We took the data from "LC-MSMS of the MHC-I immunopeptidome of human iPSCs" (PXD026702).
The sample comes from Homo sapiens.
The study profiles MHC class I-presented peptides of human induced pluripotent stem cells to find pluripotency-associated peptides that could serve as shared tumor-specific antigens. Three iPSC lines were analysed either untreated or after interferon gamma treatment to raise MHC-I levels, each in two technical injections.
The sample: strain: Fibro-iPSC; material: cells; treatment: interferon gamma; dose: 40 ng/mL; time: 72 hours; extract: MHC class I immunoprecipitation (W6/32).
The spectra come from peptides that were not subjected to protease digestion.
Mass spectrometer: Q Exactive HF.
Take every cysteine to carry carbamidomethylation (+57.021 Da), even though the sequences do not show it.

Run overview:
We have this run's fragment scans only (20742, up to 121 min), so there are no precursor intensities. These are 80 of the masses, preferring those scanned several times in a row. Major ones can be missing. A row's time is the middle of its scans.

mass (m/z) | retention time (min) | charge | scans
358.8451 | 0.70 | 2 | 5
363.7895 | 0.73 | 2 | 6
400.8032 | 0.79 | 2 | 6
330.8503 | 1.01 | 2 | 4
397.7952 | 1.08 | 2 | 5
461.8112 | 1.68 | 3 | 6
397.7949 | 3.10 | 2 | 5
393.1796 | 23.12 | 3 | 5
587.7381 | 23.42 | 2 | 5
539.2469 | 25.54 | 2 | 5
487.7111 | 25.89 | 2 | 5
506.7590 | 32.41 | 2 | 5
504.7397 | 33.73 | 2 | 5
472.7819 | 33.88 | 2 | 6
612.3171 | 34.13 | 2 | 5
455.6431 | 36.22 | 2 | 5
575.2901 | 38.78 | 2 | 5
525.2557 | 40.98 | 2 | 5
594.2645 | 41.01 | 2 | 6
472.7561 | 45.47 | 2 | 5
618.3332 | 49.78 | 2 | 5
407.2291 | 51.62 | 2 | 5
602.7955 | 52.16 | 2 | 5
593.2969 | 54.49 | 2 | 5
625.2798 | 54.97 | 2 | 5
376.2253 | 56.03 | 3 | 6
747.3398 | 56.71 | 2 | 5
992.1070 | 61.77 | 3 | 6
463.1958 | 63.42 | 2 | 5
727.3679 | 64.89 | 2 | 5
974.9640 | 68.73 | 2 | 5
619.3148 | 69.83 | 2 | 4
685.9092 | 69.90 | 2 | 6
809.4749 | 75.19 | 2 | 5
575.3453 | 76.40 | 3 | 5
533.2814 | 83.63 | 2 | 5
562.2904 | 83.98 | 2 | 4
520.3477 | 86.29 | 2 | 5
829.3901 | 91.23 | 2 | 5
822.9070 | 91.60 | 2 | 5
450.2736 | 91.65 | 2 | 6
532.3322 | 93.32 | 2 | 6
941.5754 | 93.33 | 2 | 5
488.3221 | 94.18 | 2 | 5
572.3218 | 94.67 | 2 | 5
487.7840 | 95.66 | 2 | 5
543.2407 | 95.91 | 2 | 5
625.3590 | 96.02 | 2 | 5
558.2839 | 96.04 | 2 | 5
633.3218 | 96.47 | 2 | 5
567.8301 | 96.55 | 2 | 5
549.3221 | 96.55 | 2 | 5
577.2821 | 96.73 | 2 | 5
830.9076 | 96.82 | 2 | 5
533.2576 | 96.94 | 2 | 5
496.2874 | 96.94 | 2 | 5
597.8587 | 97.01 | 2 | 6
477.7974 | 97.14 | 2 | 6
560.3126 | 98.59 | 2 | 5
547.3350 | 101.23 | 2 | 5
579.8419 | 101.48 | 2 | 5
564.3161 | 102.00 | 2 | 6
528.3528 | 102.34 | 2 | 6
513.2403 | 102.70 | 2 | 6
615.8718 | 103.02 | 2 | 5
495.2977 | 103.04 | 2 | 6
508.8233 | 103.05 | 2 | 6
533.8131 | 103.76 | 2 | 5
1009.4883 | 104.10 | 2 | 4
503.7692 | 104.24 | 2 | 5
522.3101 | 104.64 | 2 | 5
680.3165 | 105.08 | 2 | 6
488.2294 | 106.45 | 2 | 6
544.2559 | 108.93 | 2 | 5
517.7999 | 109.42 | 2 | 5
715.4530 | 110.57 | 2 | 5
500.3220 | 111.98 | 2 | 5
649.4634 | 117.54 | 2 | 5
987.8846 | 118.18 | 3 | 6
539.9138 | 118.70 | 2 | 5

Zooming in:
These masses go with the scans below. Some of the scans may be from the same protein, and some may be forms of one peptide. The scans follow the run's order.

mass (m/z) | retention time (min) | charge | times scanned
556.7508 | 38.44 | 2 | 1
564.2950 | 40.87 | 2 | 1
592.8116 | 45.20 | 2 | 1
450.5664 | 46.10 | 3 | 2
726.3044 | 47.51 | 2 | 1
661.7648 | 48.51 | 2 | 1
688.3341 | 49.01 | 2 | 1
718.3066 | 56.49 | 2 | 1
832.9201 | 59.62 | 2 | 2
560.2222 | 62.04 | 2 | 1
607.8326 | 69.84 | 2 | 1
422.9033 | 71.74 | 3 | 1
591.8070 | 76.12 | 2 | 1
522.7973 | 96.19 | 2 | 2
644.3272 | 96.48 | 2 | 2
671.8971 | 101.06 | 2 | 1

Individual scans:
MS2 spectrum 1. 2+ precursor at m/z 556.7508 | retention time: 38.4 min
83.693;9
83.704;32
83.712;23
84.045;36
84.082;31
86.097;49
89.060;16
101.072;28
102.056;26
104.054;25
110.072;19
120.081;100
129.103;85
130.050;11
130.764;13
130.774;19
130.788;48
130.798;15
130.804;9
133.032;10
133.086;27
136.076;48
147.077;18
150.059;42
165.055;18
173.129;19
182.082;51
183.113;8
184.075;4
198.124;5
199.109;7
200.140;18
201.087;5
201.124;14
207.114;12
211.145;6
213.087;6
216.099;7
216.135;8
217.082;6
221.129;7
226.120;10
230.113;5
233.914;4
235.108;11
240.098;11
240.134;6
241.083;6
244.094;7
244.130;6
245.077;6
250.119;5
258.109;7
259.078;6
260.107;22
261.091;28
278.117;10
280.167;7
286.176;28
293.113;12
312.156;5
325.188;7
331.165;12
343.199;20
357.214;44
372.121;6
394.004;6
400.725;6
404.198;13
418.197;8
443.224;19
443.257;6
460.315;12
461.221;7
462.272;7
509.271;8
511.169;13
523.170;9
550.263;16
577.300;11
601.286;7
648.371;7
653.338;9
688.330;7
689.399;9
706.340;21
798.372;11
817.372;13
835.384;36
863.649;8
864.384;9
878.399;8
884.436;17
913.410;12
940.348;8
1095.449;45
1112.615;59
Peak assignments:
84.045 immonium E-18
84.082 immonium K-17
101.072 immonium Q
102.056 immonium E
104.054 immonium M
120.081 immonium F
150.059 y1
207.114 a2
235.108 b2
260.107 y2-18
261.091 y2-17
278.117 y2
343.199 internal KVD
418.197 b7^2
462.272 b4
577.300 b5
688.330 b6-18
706.340 b6
817.372 b7-18
835.384 b7
878.399 y7
Suggested sequence: FSKVDEEQM
Confidence: very strong, 99%

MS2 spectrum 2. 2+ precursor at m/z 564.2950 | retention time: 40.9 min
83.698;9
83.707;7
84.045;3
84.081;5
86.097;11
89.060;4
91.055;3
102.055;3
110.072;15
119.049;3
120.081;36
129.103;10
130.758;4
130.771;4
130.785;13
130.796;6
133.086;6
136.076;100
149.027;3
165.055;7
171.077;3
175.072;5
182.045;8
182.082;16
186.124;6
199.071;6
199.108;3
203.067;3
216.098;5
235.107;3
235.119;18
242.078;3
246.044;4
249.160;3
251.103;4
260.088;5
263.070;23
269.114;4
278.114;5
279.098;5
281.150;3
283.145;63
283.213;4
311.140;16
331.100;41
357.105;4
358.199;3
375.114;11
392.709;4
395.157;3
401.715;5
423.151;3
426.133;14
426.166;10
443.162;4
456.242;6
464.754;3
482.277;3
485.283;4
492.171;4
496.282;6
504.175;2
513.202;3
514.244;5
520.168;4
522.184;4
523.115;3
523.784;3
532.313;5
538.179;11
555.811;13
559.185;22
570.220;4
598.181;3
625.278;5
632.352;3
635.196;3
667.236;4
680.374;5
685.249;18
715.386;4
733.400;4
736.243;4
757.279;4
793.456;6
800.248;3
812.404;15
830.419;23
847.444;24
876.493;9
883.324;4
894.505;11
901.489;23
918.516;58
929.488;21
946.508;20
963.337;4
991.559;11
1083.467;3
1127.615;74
Peak assignments:
84.045 immonium E-18
84.081 immonium K-17
102.055 immonium E
120.081 immonium F
136.076 immonium Y
182.082 y1
281.150 y2
358.199 b6-18^2
464.754 b8-18^2
485.283 b4
632.352 b5
715.386 b6-18
733.400 b6
830.419 b7-17
847.444 b7
918.516 a8
929.488 b8-17
946.508 b8
Suggested sequence: RAKEFTNVY
Confidence: very strong, 99%

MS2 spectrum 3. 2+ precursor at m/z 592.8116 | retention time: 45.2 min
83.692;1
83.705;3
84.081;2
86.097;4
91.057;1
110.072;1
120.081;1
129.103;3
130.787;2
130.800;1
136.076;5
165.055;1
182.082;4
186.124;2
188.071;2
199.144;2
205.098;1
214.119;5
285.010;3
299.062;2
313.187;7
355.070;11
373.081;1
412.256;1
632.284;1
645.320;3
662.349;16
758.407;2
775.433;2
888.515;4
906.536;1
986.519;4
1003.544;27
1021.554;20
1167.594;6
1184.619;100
Peak assignments:
86.097 immonium L/I
110.072 immonium H
136.076 immonium Y
182.082 y1
645.320 b5-17
662.349 b5
758.407 b6-17
775.433 b6
888.515 b7
986.519 b8-17
1003.544 b8
1184.619 precursor
Suggested sequence: RHRPDLIDY
Confidence: very strong, 99%

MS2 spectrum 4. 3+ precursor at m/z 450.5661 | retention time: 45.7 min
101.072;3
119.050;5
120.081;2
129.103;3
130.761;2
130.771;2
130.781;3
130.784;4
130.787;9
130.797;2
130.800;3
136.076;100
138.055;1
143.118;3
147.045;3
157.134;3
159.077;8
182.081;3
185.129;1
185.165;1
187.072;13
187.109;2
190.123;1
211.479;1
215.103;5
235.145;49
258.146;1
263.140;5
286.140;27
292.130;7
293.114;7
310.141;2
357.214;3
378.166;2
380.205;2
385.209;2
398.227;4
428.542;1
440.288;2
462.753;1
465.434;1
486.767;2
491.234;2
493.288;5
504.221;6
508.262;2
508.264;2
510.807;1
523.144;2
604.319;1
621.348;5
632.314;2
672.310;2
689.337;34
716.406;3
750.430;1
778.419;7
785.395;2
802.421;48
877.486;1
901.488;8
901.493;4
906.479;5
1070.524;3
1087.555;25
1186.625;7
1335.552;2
Peak assignments:
101.072 immonium Q
136.076 immonium Y
159.077 internal DA-28
182.081 y1
187.072 internal DA
187.109 internal VD-28
215.103 internal VD
235.145 a2
263.140 b2
286.140 internal VDA
292.130 y2-18
293.114 y2-17
310.141 y2
378.166 b3
380.205 internal GKGH
385.209 internal VDAV
486.767 y9^2
504.221 y4
632.314 y5
672.310 y6-17
689.337 y6
785.395 y7-17
802.421 y7
901.488 y8
1070.524 y10-17
1087.555 y10
1186.625 y11
Suggested sequence: YVDAVLGKGHQY
Confidence: very strong, 99%

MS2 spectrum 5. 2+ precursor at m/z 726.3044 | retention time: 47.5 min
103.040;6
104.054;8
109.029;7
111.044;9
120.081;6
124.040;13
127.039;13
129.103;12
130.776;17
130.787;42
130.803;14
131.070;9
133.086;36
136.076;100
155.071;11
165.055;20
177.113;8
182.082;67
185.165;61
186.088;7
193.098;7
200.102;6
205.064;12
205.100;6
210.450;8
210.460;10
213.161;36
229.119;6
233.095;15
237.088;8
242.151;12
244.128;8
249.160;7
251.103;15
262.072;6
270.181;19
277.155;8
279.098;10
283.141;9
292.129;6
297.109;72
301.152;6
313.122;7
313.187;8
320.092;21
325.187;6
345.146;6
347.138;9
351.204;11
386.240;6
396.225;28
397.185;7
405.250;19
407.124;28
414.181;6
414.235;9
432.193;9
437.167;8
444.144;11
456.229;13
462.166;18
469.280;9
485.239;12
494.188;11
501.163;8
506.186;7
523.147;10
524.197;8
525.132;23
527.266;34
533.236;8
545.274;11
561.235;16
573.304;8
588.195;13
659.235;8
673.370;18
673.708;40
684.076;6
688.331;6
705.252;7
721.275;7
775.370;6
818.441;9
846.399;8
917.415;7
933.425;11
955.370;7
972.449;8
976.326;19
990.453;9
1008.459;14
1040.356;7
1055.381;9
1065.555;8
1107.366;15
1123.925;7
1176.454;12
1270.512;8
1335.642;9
Peak assignments:
104.054 immonium M
136.076 immonium Y
182.082 y1
185.165 a2
213.161 b2
270.181 b3
279.098 y2-18
297.109 y2
320.092 internal GM[+15.9949]D
407.124 internal SGM[+15.9949]D
437.167 y4-64
444.144 y3
501.163 y4
524.197 y5-64
573.304 b6-18
588.195 y5
659.235 y6
688.331 b7-18
775.370 b8-18
846.399 b9-18
933.425 b10-18
955.370 y10-64
990.453 b11-18
1008.459 b11
1270.512 b13
Suggested sequence: LVGYGTDSASGM[+15.9949]DY
Confidence: very strong, 99%

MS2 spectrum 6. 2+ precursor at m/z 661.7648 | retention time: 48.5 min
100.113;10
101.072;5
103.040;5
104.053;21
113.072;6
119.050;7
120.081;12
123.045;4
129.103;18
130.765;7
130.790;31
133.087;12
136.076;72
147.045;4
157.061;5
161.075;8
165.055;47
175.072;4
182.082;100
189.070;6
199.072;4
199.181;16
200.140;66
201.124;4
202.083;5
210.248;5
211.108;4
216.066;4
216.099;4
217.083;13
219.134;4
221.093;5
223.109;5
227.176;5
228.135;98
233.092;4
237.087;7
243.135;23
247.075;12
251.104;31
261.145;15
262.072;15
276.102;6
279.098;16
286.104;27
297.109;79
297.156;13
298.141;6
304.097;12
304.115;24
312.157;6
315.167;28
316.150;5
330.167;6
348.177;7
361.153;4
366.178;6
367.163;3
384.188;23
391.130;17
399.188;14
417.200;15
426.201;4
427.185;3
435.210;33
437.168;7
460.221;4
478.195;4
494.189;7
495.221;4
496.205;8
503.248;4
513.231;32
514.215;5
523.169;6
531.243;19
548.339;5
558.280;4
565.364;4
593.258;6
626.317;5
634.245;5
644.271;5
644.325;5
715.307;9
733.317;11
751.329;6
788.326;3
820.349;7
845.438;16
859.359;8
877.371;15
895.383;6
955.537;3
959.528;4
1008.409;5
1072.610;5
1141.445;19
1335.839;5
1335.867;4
Relative to scan 5, the neutral mass is about 129.08 Da lighter. Recurring here: scan 5's y1 and y2. Moved by the same mass: that scan's b13 to 1141.445 (b12 here).
Peak assignments:
104.053 immonium M
129.103 a2
136.076 immonium Y
182.082 y1
216.099 internal ASG
276.102 internal SGM
279.098 y2-18
286.104 internal TDS-18
297.109 y2
304.097 internal GMD
304.115 internal TDS
391.130 internal SGMD
437.168 internal YGTD
460.221 b5-18
593.258 b6
733.317 b8-18
751.329 b8
820.349 b9-18
877.371 b10-18
895.383 b10
1008.409 b11-18
1141.445 b12
Suggested sequence: VGYGTDSASGMDY
Confidence: strong, 90%

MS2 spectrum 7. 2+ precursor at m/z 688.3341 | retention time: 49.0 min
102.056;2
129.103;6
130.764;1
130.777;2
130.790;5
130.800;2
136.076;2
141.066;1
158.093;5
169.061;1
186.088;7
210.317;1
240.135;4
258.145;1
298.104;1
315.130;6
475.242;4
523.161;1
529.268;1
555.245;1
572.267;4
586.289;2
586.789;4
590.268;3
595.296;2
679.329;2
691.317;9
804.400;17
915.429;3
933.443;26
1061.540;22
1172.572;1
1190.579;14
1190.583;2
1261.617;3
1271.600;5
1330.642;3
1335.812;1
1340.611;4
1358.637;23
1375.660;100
Peak assignments:
102.056 immonium E
158.093 a2
169.061 b2-17
186.088 b2
240.135 internal EK-18
258.145 internal EK
298.104 b3-17
315.130 b3
475.242 y3
529.268 b9^2
555.245 b5-17
572.267 b5
586.289 b10^2
586.789 y9-18^2
590.268 y4
679.329 precursor-18^2
691.317 y5
804.400 y6
915.429 y7-18
933.443 y7
1061.540 y8
1172.572 y9-18
1190.579 y9
1261.617 y10
1375.660 precursor
Suggested sequence: NAEKELTDRNW
Confidence: very strong, 99%

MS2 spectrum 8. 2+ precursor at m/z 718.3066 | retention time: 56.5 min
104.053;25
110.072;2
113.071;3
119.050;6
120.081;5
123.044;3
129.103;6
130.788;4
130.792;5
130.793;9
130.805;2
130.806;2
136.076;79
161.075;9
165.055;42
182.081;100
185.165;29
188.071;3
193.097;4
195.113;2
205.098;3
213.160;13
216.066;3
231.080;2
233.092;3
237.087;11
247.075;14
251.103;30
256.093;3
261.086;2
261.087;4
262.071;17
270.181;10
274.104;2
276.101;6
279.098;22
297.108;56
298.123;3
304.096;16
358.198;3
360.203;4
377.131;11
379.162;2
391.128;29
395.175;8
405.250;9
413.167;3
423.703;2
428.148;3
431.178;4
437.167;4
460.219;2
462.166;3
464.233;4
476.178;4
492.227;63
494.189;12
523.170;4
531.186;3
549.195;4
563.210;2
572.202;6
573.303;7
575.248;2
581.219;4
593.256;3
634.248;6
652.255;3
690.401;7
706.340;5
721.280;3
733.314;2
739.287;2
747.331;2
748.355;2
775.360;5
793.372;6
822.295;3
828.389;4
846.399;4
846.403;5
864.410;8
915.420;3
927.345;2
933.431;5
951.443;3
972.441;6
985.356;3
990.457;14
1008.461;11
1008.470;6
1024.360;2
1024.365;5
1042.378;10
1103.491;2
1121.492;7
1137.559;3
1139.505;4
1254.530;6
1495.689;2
Relative to scan 5, the neutral mass is about 16.00 Da lighter. Shared peaks include that scan's b2, b3, b11, y1 and y2. Moved by the same mass: scan 5's b13 to 1254.530, y3 to 428.148, y5 to 572.202.
Peak assignments:
104.053 immonium M
136.076 immonium Y
182.081 y1
185.165 a2
213.160 b2
247.075 internal MD
256.093 internal GTD-18
270.181 b3
274.104 internal GTD
276.101 internal SGM
279.098 y2-18
297.108 y2
304.096 internal GMD
379.162 internal GYGT
391.128 internal SGMD
428.148 y3
437.167 internal YGTD
572.202 y5
573.303 b6-18
706.340 b7
775.360 b8-18
793.372 b8
846.399 b9-18
864.410 b9
933.431 b10-18
951.443 b10
985.356 y10-18
990.457 b11-18
1008.461 b11
1121.492 b12-18
1139.505 b12
1254.530 b13
Suggested sequence: LVGYGTDSASGMDY
Confidence: very strong, 99%

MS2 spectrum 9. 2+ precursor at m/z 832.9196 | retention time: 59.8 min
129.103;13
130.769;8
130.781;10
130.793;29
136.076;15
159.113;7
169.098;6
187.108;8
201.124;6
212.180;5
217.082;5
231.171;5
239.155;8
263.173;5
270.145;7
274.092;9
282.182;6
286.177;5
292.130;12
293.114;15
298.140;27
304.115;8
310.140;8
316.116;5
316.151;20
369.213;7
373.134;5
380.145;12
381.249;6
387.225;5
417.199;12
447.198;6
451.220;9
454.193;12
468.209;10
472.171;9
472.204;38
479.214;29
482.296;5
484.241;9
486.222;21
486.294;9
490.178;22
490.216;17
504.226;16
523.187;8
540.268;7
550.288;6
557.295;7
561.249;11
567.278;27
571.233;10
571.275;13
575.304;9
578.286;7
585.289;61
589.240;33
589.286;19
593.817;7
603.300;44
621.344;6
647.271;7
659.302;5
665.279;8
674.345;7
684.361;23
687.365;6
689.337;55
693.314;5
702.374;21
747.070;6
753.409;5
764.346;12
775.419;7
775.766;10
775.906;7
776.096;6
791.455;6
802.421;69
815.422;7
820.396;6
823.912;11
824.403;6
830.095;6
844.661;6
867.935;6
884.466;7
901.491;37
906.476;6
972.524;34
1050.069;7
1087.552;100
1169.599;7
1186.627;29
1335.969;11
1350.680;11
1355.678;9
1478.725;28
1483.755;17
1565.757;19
Against scan 4, the neutral mass is about 315.15 Da heavier. Shared peaks include that scan's y2, y4, y6, y7, y8, y10 and y11. Shifted by that mass: that scan's b2 to 578.286 (b5 here), b3 to 693.314 (b6 here).
Peak assignments:
136.076 immonium Y
159.113 a2
169.098 b2-18
187.108 b2
217.082 internal SE
292.130 y2-18
293.114 y2-17
298.140 b3-18
310.140 y2
316.151 b3
380.145 internal SEY
447.198 y3
451.220 a4
479.214 b4
504.226 y4
550.288 a5
578.286 b5
593.817 y11^2
689.337 y6
693.314 b6
764.346 b7
802.421 y7
823.912 precursor-18^2
824.403 precursor-17^2
884.466 y8-17
901.491 y8
972.524 y9
1087.552 y10
1169.599 y11-17
1186.627 y11
1478.725 y13
1483.755 b14
1565.757 y14
Suggested sequence: VSEYVDAVLGKGHQY
Confidence: very strong, 99%

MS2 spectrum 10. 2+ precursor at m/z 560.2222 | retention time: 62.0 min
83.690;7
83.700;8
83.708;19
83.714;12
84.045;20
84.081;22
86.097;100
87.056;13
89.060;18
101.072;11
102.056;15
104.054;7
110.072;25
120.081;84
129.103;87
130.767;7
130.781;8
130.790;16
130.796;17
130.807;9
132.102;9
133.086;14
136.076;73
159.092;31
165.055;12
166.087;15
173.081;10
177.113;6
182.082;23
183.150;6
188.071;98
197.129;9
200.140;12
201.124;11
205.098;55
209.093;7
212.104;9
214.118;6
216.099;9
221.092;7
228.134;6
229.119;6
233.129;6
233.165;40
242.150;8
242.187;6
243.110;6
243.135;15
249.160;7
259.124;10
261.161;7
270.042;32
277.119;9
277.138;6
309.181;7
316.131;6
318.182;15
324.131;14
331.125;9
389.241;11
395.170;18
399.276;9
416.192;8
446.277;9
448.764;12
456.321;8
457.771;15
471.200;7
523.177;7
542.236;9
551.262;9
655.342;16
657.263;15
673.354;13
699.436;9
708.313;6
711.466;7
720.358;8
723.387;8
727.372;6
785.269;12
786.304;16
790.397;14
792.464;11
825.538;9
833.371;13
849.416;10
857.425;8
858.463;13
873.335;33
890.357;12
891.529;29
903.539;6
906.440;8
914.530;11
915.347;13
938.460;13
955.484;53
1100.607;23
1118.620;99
Peak assignments:
84.045 immonium E-18
102.056 immonium E
110.072 immonium H
120.081 immonium F
159.092 immonium W
205.098 y1
316.131 y2-18
324.131 b3
395.170 b4
542.236 b5
657.263 b6
786.304 b7
915.347 b8
Suggested sequence: DAHAFDEEW
Confidence: very strong, 99%

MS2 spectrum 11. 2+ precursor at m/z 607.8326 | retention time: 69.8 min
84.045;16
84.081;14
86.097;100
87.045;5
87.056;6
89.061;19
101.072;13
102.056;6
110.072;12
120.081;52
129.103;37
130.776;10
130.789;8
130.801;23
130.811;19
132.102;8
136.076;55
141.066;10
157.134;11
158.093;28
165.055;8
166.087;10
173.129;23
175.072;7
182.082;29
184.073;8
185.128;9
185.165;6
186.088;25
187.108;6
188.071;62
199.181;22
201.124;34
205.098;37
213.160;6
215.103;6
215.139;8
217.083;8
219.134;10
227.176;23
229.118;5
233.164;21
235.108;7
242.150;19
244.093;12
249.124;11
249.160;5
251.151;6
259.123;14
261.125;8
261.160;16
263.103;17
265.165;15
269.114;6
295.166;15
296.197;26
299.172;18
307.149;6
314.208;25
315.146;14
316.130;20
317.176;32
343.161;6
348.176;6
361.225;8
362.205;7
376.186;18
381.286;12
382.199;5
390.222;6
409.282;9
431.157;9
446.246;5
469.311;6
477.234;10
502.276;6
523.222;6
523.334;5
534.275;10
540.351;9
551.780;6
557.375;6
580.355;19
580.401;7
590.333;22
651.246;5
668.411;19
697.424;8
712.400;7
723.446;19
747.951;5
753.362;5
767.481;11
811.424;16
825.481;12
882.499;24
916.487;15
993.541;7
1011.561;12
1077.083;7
Peak assignments:
84.045 immonium Q-17
84.081 immonium K-17
86.097 immonium L/I
87.056 a1
101.072 immonium Q
158.093 a2
186.088 b2
205.098 y1
299.172 b3
315.146 y2-18
316.130 y2-17
343.161 internal QVD
431.157 y3-17
469.311 internal KLQV
540.351 b5
668.411 b6
767.481 b7
882.499 b8
916.487 y7
993.541 b9-17
1011.561 y8-18
Suggested sequence: NALKLQVDQW
Confidence: very strong, 99%

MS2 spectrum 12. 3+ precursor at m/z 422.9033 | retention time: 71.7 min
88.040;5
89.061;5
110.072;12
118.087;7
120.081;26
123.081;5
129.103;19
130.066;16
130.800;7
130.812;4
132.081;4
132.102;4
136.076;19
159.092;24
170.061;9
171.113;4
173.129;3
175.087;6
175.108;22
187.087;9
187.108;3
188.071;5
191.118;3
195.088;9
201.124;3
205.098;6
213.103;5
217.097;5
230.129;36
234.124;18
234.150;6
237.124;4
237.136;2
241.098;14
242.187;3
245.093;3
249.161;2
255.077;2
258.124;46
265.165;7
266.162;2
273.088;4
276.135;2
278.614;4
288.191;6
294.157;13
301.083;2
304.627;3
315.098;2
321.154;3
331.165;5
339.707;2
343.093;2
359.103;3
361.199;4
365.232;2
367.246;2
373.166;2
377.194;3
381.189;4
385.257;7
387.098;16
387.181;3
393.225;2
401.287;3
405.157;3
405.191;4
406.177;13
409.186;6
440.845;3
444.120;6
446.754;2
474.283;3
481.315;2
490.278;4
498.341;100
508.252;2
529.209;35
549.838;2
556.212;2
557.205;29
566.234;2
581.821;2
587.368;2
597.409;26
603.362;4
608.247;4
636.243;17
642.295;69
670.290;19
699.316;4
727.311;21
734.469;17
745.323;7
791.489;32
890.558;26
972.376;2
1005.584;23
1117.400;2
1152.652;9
Peak assignments:
88.040 immonium D
110.072 immonium H
120.081 immonium F
132.102 y1
234.124 a2
245.093 b2-17
294.157 internal VGH
367.246 internal PIR
393.225 internal VGHV
401.287 y3
409.186 internal DVGH
481.315 y4-17
498.341 y4
597.409 y5
670.290 b6
734.469 y6
791.489 y7
890.558 y8
1005.584 y9
1152.652 y10
Suggested sequence: NFDVGHVPIRL
Confidence: very strong, 99%

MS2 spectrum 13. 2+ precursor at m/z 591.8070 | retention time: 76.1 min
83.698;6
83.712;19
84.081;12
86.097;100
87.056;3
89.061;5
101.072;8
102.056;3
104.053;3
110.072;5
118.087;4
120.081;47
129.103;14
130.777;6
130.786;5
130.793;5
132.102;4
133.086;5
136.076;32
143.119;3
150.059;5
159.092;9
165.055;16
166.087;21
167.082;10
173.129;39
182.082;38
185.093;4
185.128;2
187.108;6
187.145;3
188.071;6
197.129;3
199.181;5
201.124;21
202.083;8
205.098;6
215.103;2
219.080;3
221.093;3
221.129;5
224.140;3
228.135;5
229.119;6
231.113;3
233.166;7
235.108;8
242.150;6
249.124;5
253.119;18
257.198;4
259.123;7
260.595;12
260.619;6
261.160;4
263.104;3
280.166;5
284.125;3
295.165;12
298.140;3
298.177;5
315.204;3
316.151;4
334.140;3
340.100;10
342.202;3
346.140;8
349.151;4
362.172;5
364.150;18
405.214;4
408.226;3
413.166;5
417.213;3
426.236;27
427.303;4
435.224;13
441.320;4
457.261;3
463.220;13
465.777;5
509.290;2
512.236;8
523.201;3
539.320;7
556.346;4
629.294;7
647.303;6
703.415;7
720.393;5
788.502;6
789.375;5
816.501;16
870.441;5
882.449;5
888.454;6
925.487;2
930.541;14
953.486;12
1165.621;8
Peak assignments:
86.097 immonium L/I
101.072 immonium Q
120.081 immonium F
136.076 immonium Y
182.082 y1
221.129 a2
231.113 b2-18
249.124 b2
280.166 internal PSI-18
295.165 y2
298.140 internal TDV-18
298.177 internal PSI
316.151 internal TDV
346.140 b3-18
364.150 b3
405.214 y3-18
426.236 internal PSIQ
435.224 a4
463.220 b4
539.320 internal PSIQI
629.294 b6-18
647.303 b6
720.393 y6
870.441 b8-18
888.454 b8
Suggested sequence: FTDVPSIQIY
Confidence: very strong, 99%

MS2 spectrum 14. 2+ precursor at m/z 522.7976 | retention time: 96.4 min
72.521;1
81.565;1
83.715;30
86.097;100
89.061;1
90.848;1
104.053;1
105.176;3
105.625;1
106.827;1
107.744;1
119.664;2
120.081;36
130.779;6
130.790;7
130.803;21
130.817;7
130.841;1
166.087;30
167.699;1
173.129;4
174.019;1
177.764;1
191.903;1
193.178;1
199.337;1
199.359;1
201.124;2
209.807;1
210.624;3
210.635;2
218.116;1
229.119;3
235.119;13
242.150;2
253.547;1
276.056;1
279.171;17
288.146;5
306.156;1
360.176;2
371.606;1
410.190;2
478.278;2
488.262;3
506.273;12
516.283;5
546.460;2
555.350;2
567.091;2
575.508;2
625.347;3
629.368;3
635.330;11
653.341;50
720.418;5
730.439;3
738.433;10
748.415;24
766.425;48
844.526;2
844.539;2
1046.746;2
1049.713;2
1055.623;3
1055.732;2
Peak assignments:
86.097 immonium L/I
120.081 immonium F
166.087 y1
173.129 internal TV-28
201.124 internal TV
235.119 b2
279.171 y2
288.146 b3-18
306.156 b3
478.278 a5
488.262 b5-18
506.273 b5
516.283 internal PATVF
625.347 a6
629.368 internal PATVFI
635.330 b6-18
653.341 b6
738.433 a7
748.415 b7-18
766.425 b7
Suggested sequence: HPATVFILF
Confidence: very strong, 99%

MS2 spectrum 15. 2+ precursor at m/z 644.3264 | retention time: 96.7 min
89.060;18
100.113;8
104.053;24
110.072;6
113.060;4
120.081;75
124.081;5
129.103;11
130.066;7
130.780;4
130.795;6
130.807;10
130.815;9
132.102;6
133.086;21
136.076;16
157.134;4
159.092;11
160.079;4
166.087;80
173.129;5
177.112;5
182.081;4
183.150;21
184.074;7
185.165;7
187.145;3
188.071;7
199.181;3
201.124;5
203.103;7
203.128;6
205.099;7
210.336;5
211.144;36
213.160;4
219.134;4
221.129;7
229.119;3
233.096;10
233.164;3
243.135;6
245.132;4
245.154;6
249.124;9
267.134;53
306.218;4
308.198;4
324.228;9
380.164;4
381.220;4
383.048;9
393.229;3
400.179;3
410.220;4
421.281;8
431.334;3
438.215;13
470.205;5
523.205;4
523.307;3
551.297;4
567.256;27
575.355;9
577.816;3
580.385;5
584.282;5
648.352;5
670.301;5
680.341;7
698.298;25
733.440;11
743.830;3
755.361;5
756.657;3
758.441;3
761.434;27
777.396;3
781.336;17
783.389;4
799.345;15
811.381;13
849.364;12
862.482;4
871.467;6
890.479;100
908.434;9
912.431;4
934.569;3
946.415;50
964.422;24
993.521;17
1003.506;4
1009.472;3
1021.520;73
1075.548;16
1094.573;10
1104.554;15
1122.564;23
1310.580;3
Peak assignments:
104.053 immonium M
120.081 immonium F
159.092 immonium W
166.087 y1
183.150 a2
205.099 internal MT-28
211.144 b2
233.096 internal MT
249.124 y2-18
267.134 y2
306.218 b3-18
308.198 internal PLP
324.228 b3
380.164 y3-18
421.281 b4
438.215 internal PPGW
470.205 internal PGWE
567.256 internal PPGWE
575.355 b6
648.352 internal PLPPGW
698.298 internal PPGWEM
733.440 a7
761.434 b7
849.364 y7-18
862.482 a8
890.479 b8
946.415 y8-18
964.422 y8
993.521 a9
1003.506 b9-18
1021.520 b9
1094.573 a10
1104.554 b10-18
1122.564 b10
Suggested sequence: LPLPPGWEMTF
Confidence: very strong, 99%

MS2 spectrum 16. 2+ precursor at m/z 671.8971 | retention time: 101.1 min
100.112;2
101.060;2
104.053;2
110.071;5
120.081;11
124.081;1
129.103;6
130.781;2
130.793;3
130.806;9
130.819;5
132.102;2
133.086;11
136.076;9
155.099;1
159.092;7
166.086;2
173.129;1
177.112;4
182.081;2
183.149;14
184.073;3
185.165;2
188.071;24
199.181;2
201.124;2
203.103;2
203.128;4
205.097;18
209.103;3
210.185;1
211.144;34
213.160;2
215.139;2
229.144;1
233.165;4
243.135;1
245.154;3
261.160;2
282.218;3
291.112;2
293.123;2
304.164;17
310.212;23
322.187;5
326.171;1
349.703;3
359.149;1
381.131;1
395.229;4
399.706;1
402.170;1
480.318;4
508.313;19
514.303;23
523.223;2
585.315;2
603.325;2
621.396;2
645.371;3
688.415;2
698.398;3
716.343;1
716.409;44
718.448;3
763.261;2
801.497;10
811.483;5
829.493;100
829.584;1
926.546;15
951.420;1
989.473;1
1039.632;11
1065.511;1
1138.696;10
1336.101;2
Peak assignments:
110.071 immonium H
159.092 immonium W
173.129 internal SL-28
183.149 internal LP-28
185.165 internal LV-28
201.124 internal SL
205.097 y1
209.103 b2
211.144 internal LP
213.160 internal LV
304.164 y2
310.212 internal PLV
322.187 b3
349.703 b7-18^2
395.229 internal LPPS
508.313 internal PPSLI
514.303 y4
585.315 b6-18
603.325 b6
621.396 internal PSLIPL
688.415 a7
698.398 b7-18
716.409 b7
801.497 a8
811.483 b8-18
829.493 b8
926.546 b9
1039.632 b10
1138.696 b11
Suggested sequence: HALPPSLIPLVW
Confidence: very strong, 99%

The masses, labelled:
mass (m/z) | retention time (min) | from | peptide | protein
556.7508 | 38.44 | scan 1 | FSKVDEEQM | XRCC5
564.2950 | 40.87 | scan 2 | RAKEFTNVY | PABPC1
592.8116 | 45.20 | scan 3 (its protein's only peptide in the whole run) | RHRPDLIDY | ACTN2 (or a close relative) (rests on one peptide)
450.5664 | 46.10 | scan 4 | YVDAVLGKGHQY | NUP160
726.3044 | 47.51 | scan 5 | LVGYGTDSASGM[+15.9949]DY | CTSC
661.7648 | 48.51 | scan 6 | VGYGTDSASGMDY | CTSC
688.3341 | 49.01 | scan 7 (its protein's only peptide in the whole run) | NAEKELTDRNW | NUP50 (rests on one peptide)
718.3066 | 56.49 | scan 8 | LVGYGTDSASGMDY | CTSC
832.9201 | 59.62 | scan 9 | VSEYVDAVLGKGHQY | NUP160
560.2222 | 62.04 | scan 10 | DAHAFDEEW | MLF1
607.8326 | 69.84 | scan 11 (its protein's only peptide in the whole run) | NALKLQVDQW | ARHGAP39 (rests on one peptide)
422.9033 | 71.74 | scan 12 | NFDVGHVPIRL | METAP2
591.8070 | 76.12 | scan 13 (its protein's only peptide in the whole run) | FTDVPSIQIY | CLASP2 (rests on one peptide)
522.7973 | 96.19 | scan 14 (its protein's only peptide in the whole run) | HPATVFILF | NUDT12 (rests on one peptide)
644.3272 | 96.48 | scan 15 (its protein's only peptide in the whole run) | LPLPPGWEMTF | WWTR1 (rests on one peptide)
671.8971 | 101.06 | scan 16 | HALPPSLIPLVW | RNF213

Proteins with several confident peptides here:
- Scans 4 and 9: 2 peptides of Nuclear pore complex protein Nup160 (NUP160, Q12769). These scans cover residues 1354-1368 of its 1436 residues.
- Scans 5, 6 and 8: 2 peptides of Dipeptidyl peptidase 1 (CTSC, P53634). These scans cover residues 409-422 of its 463 residues.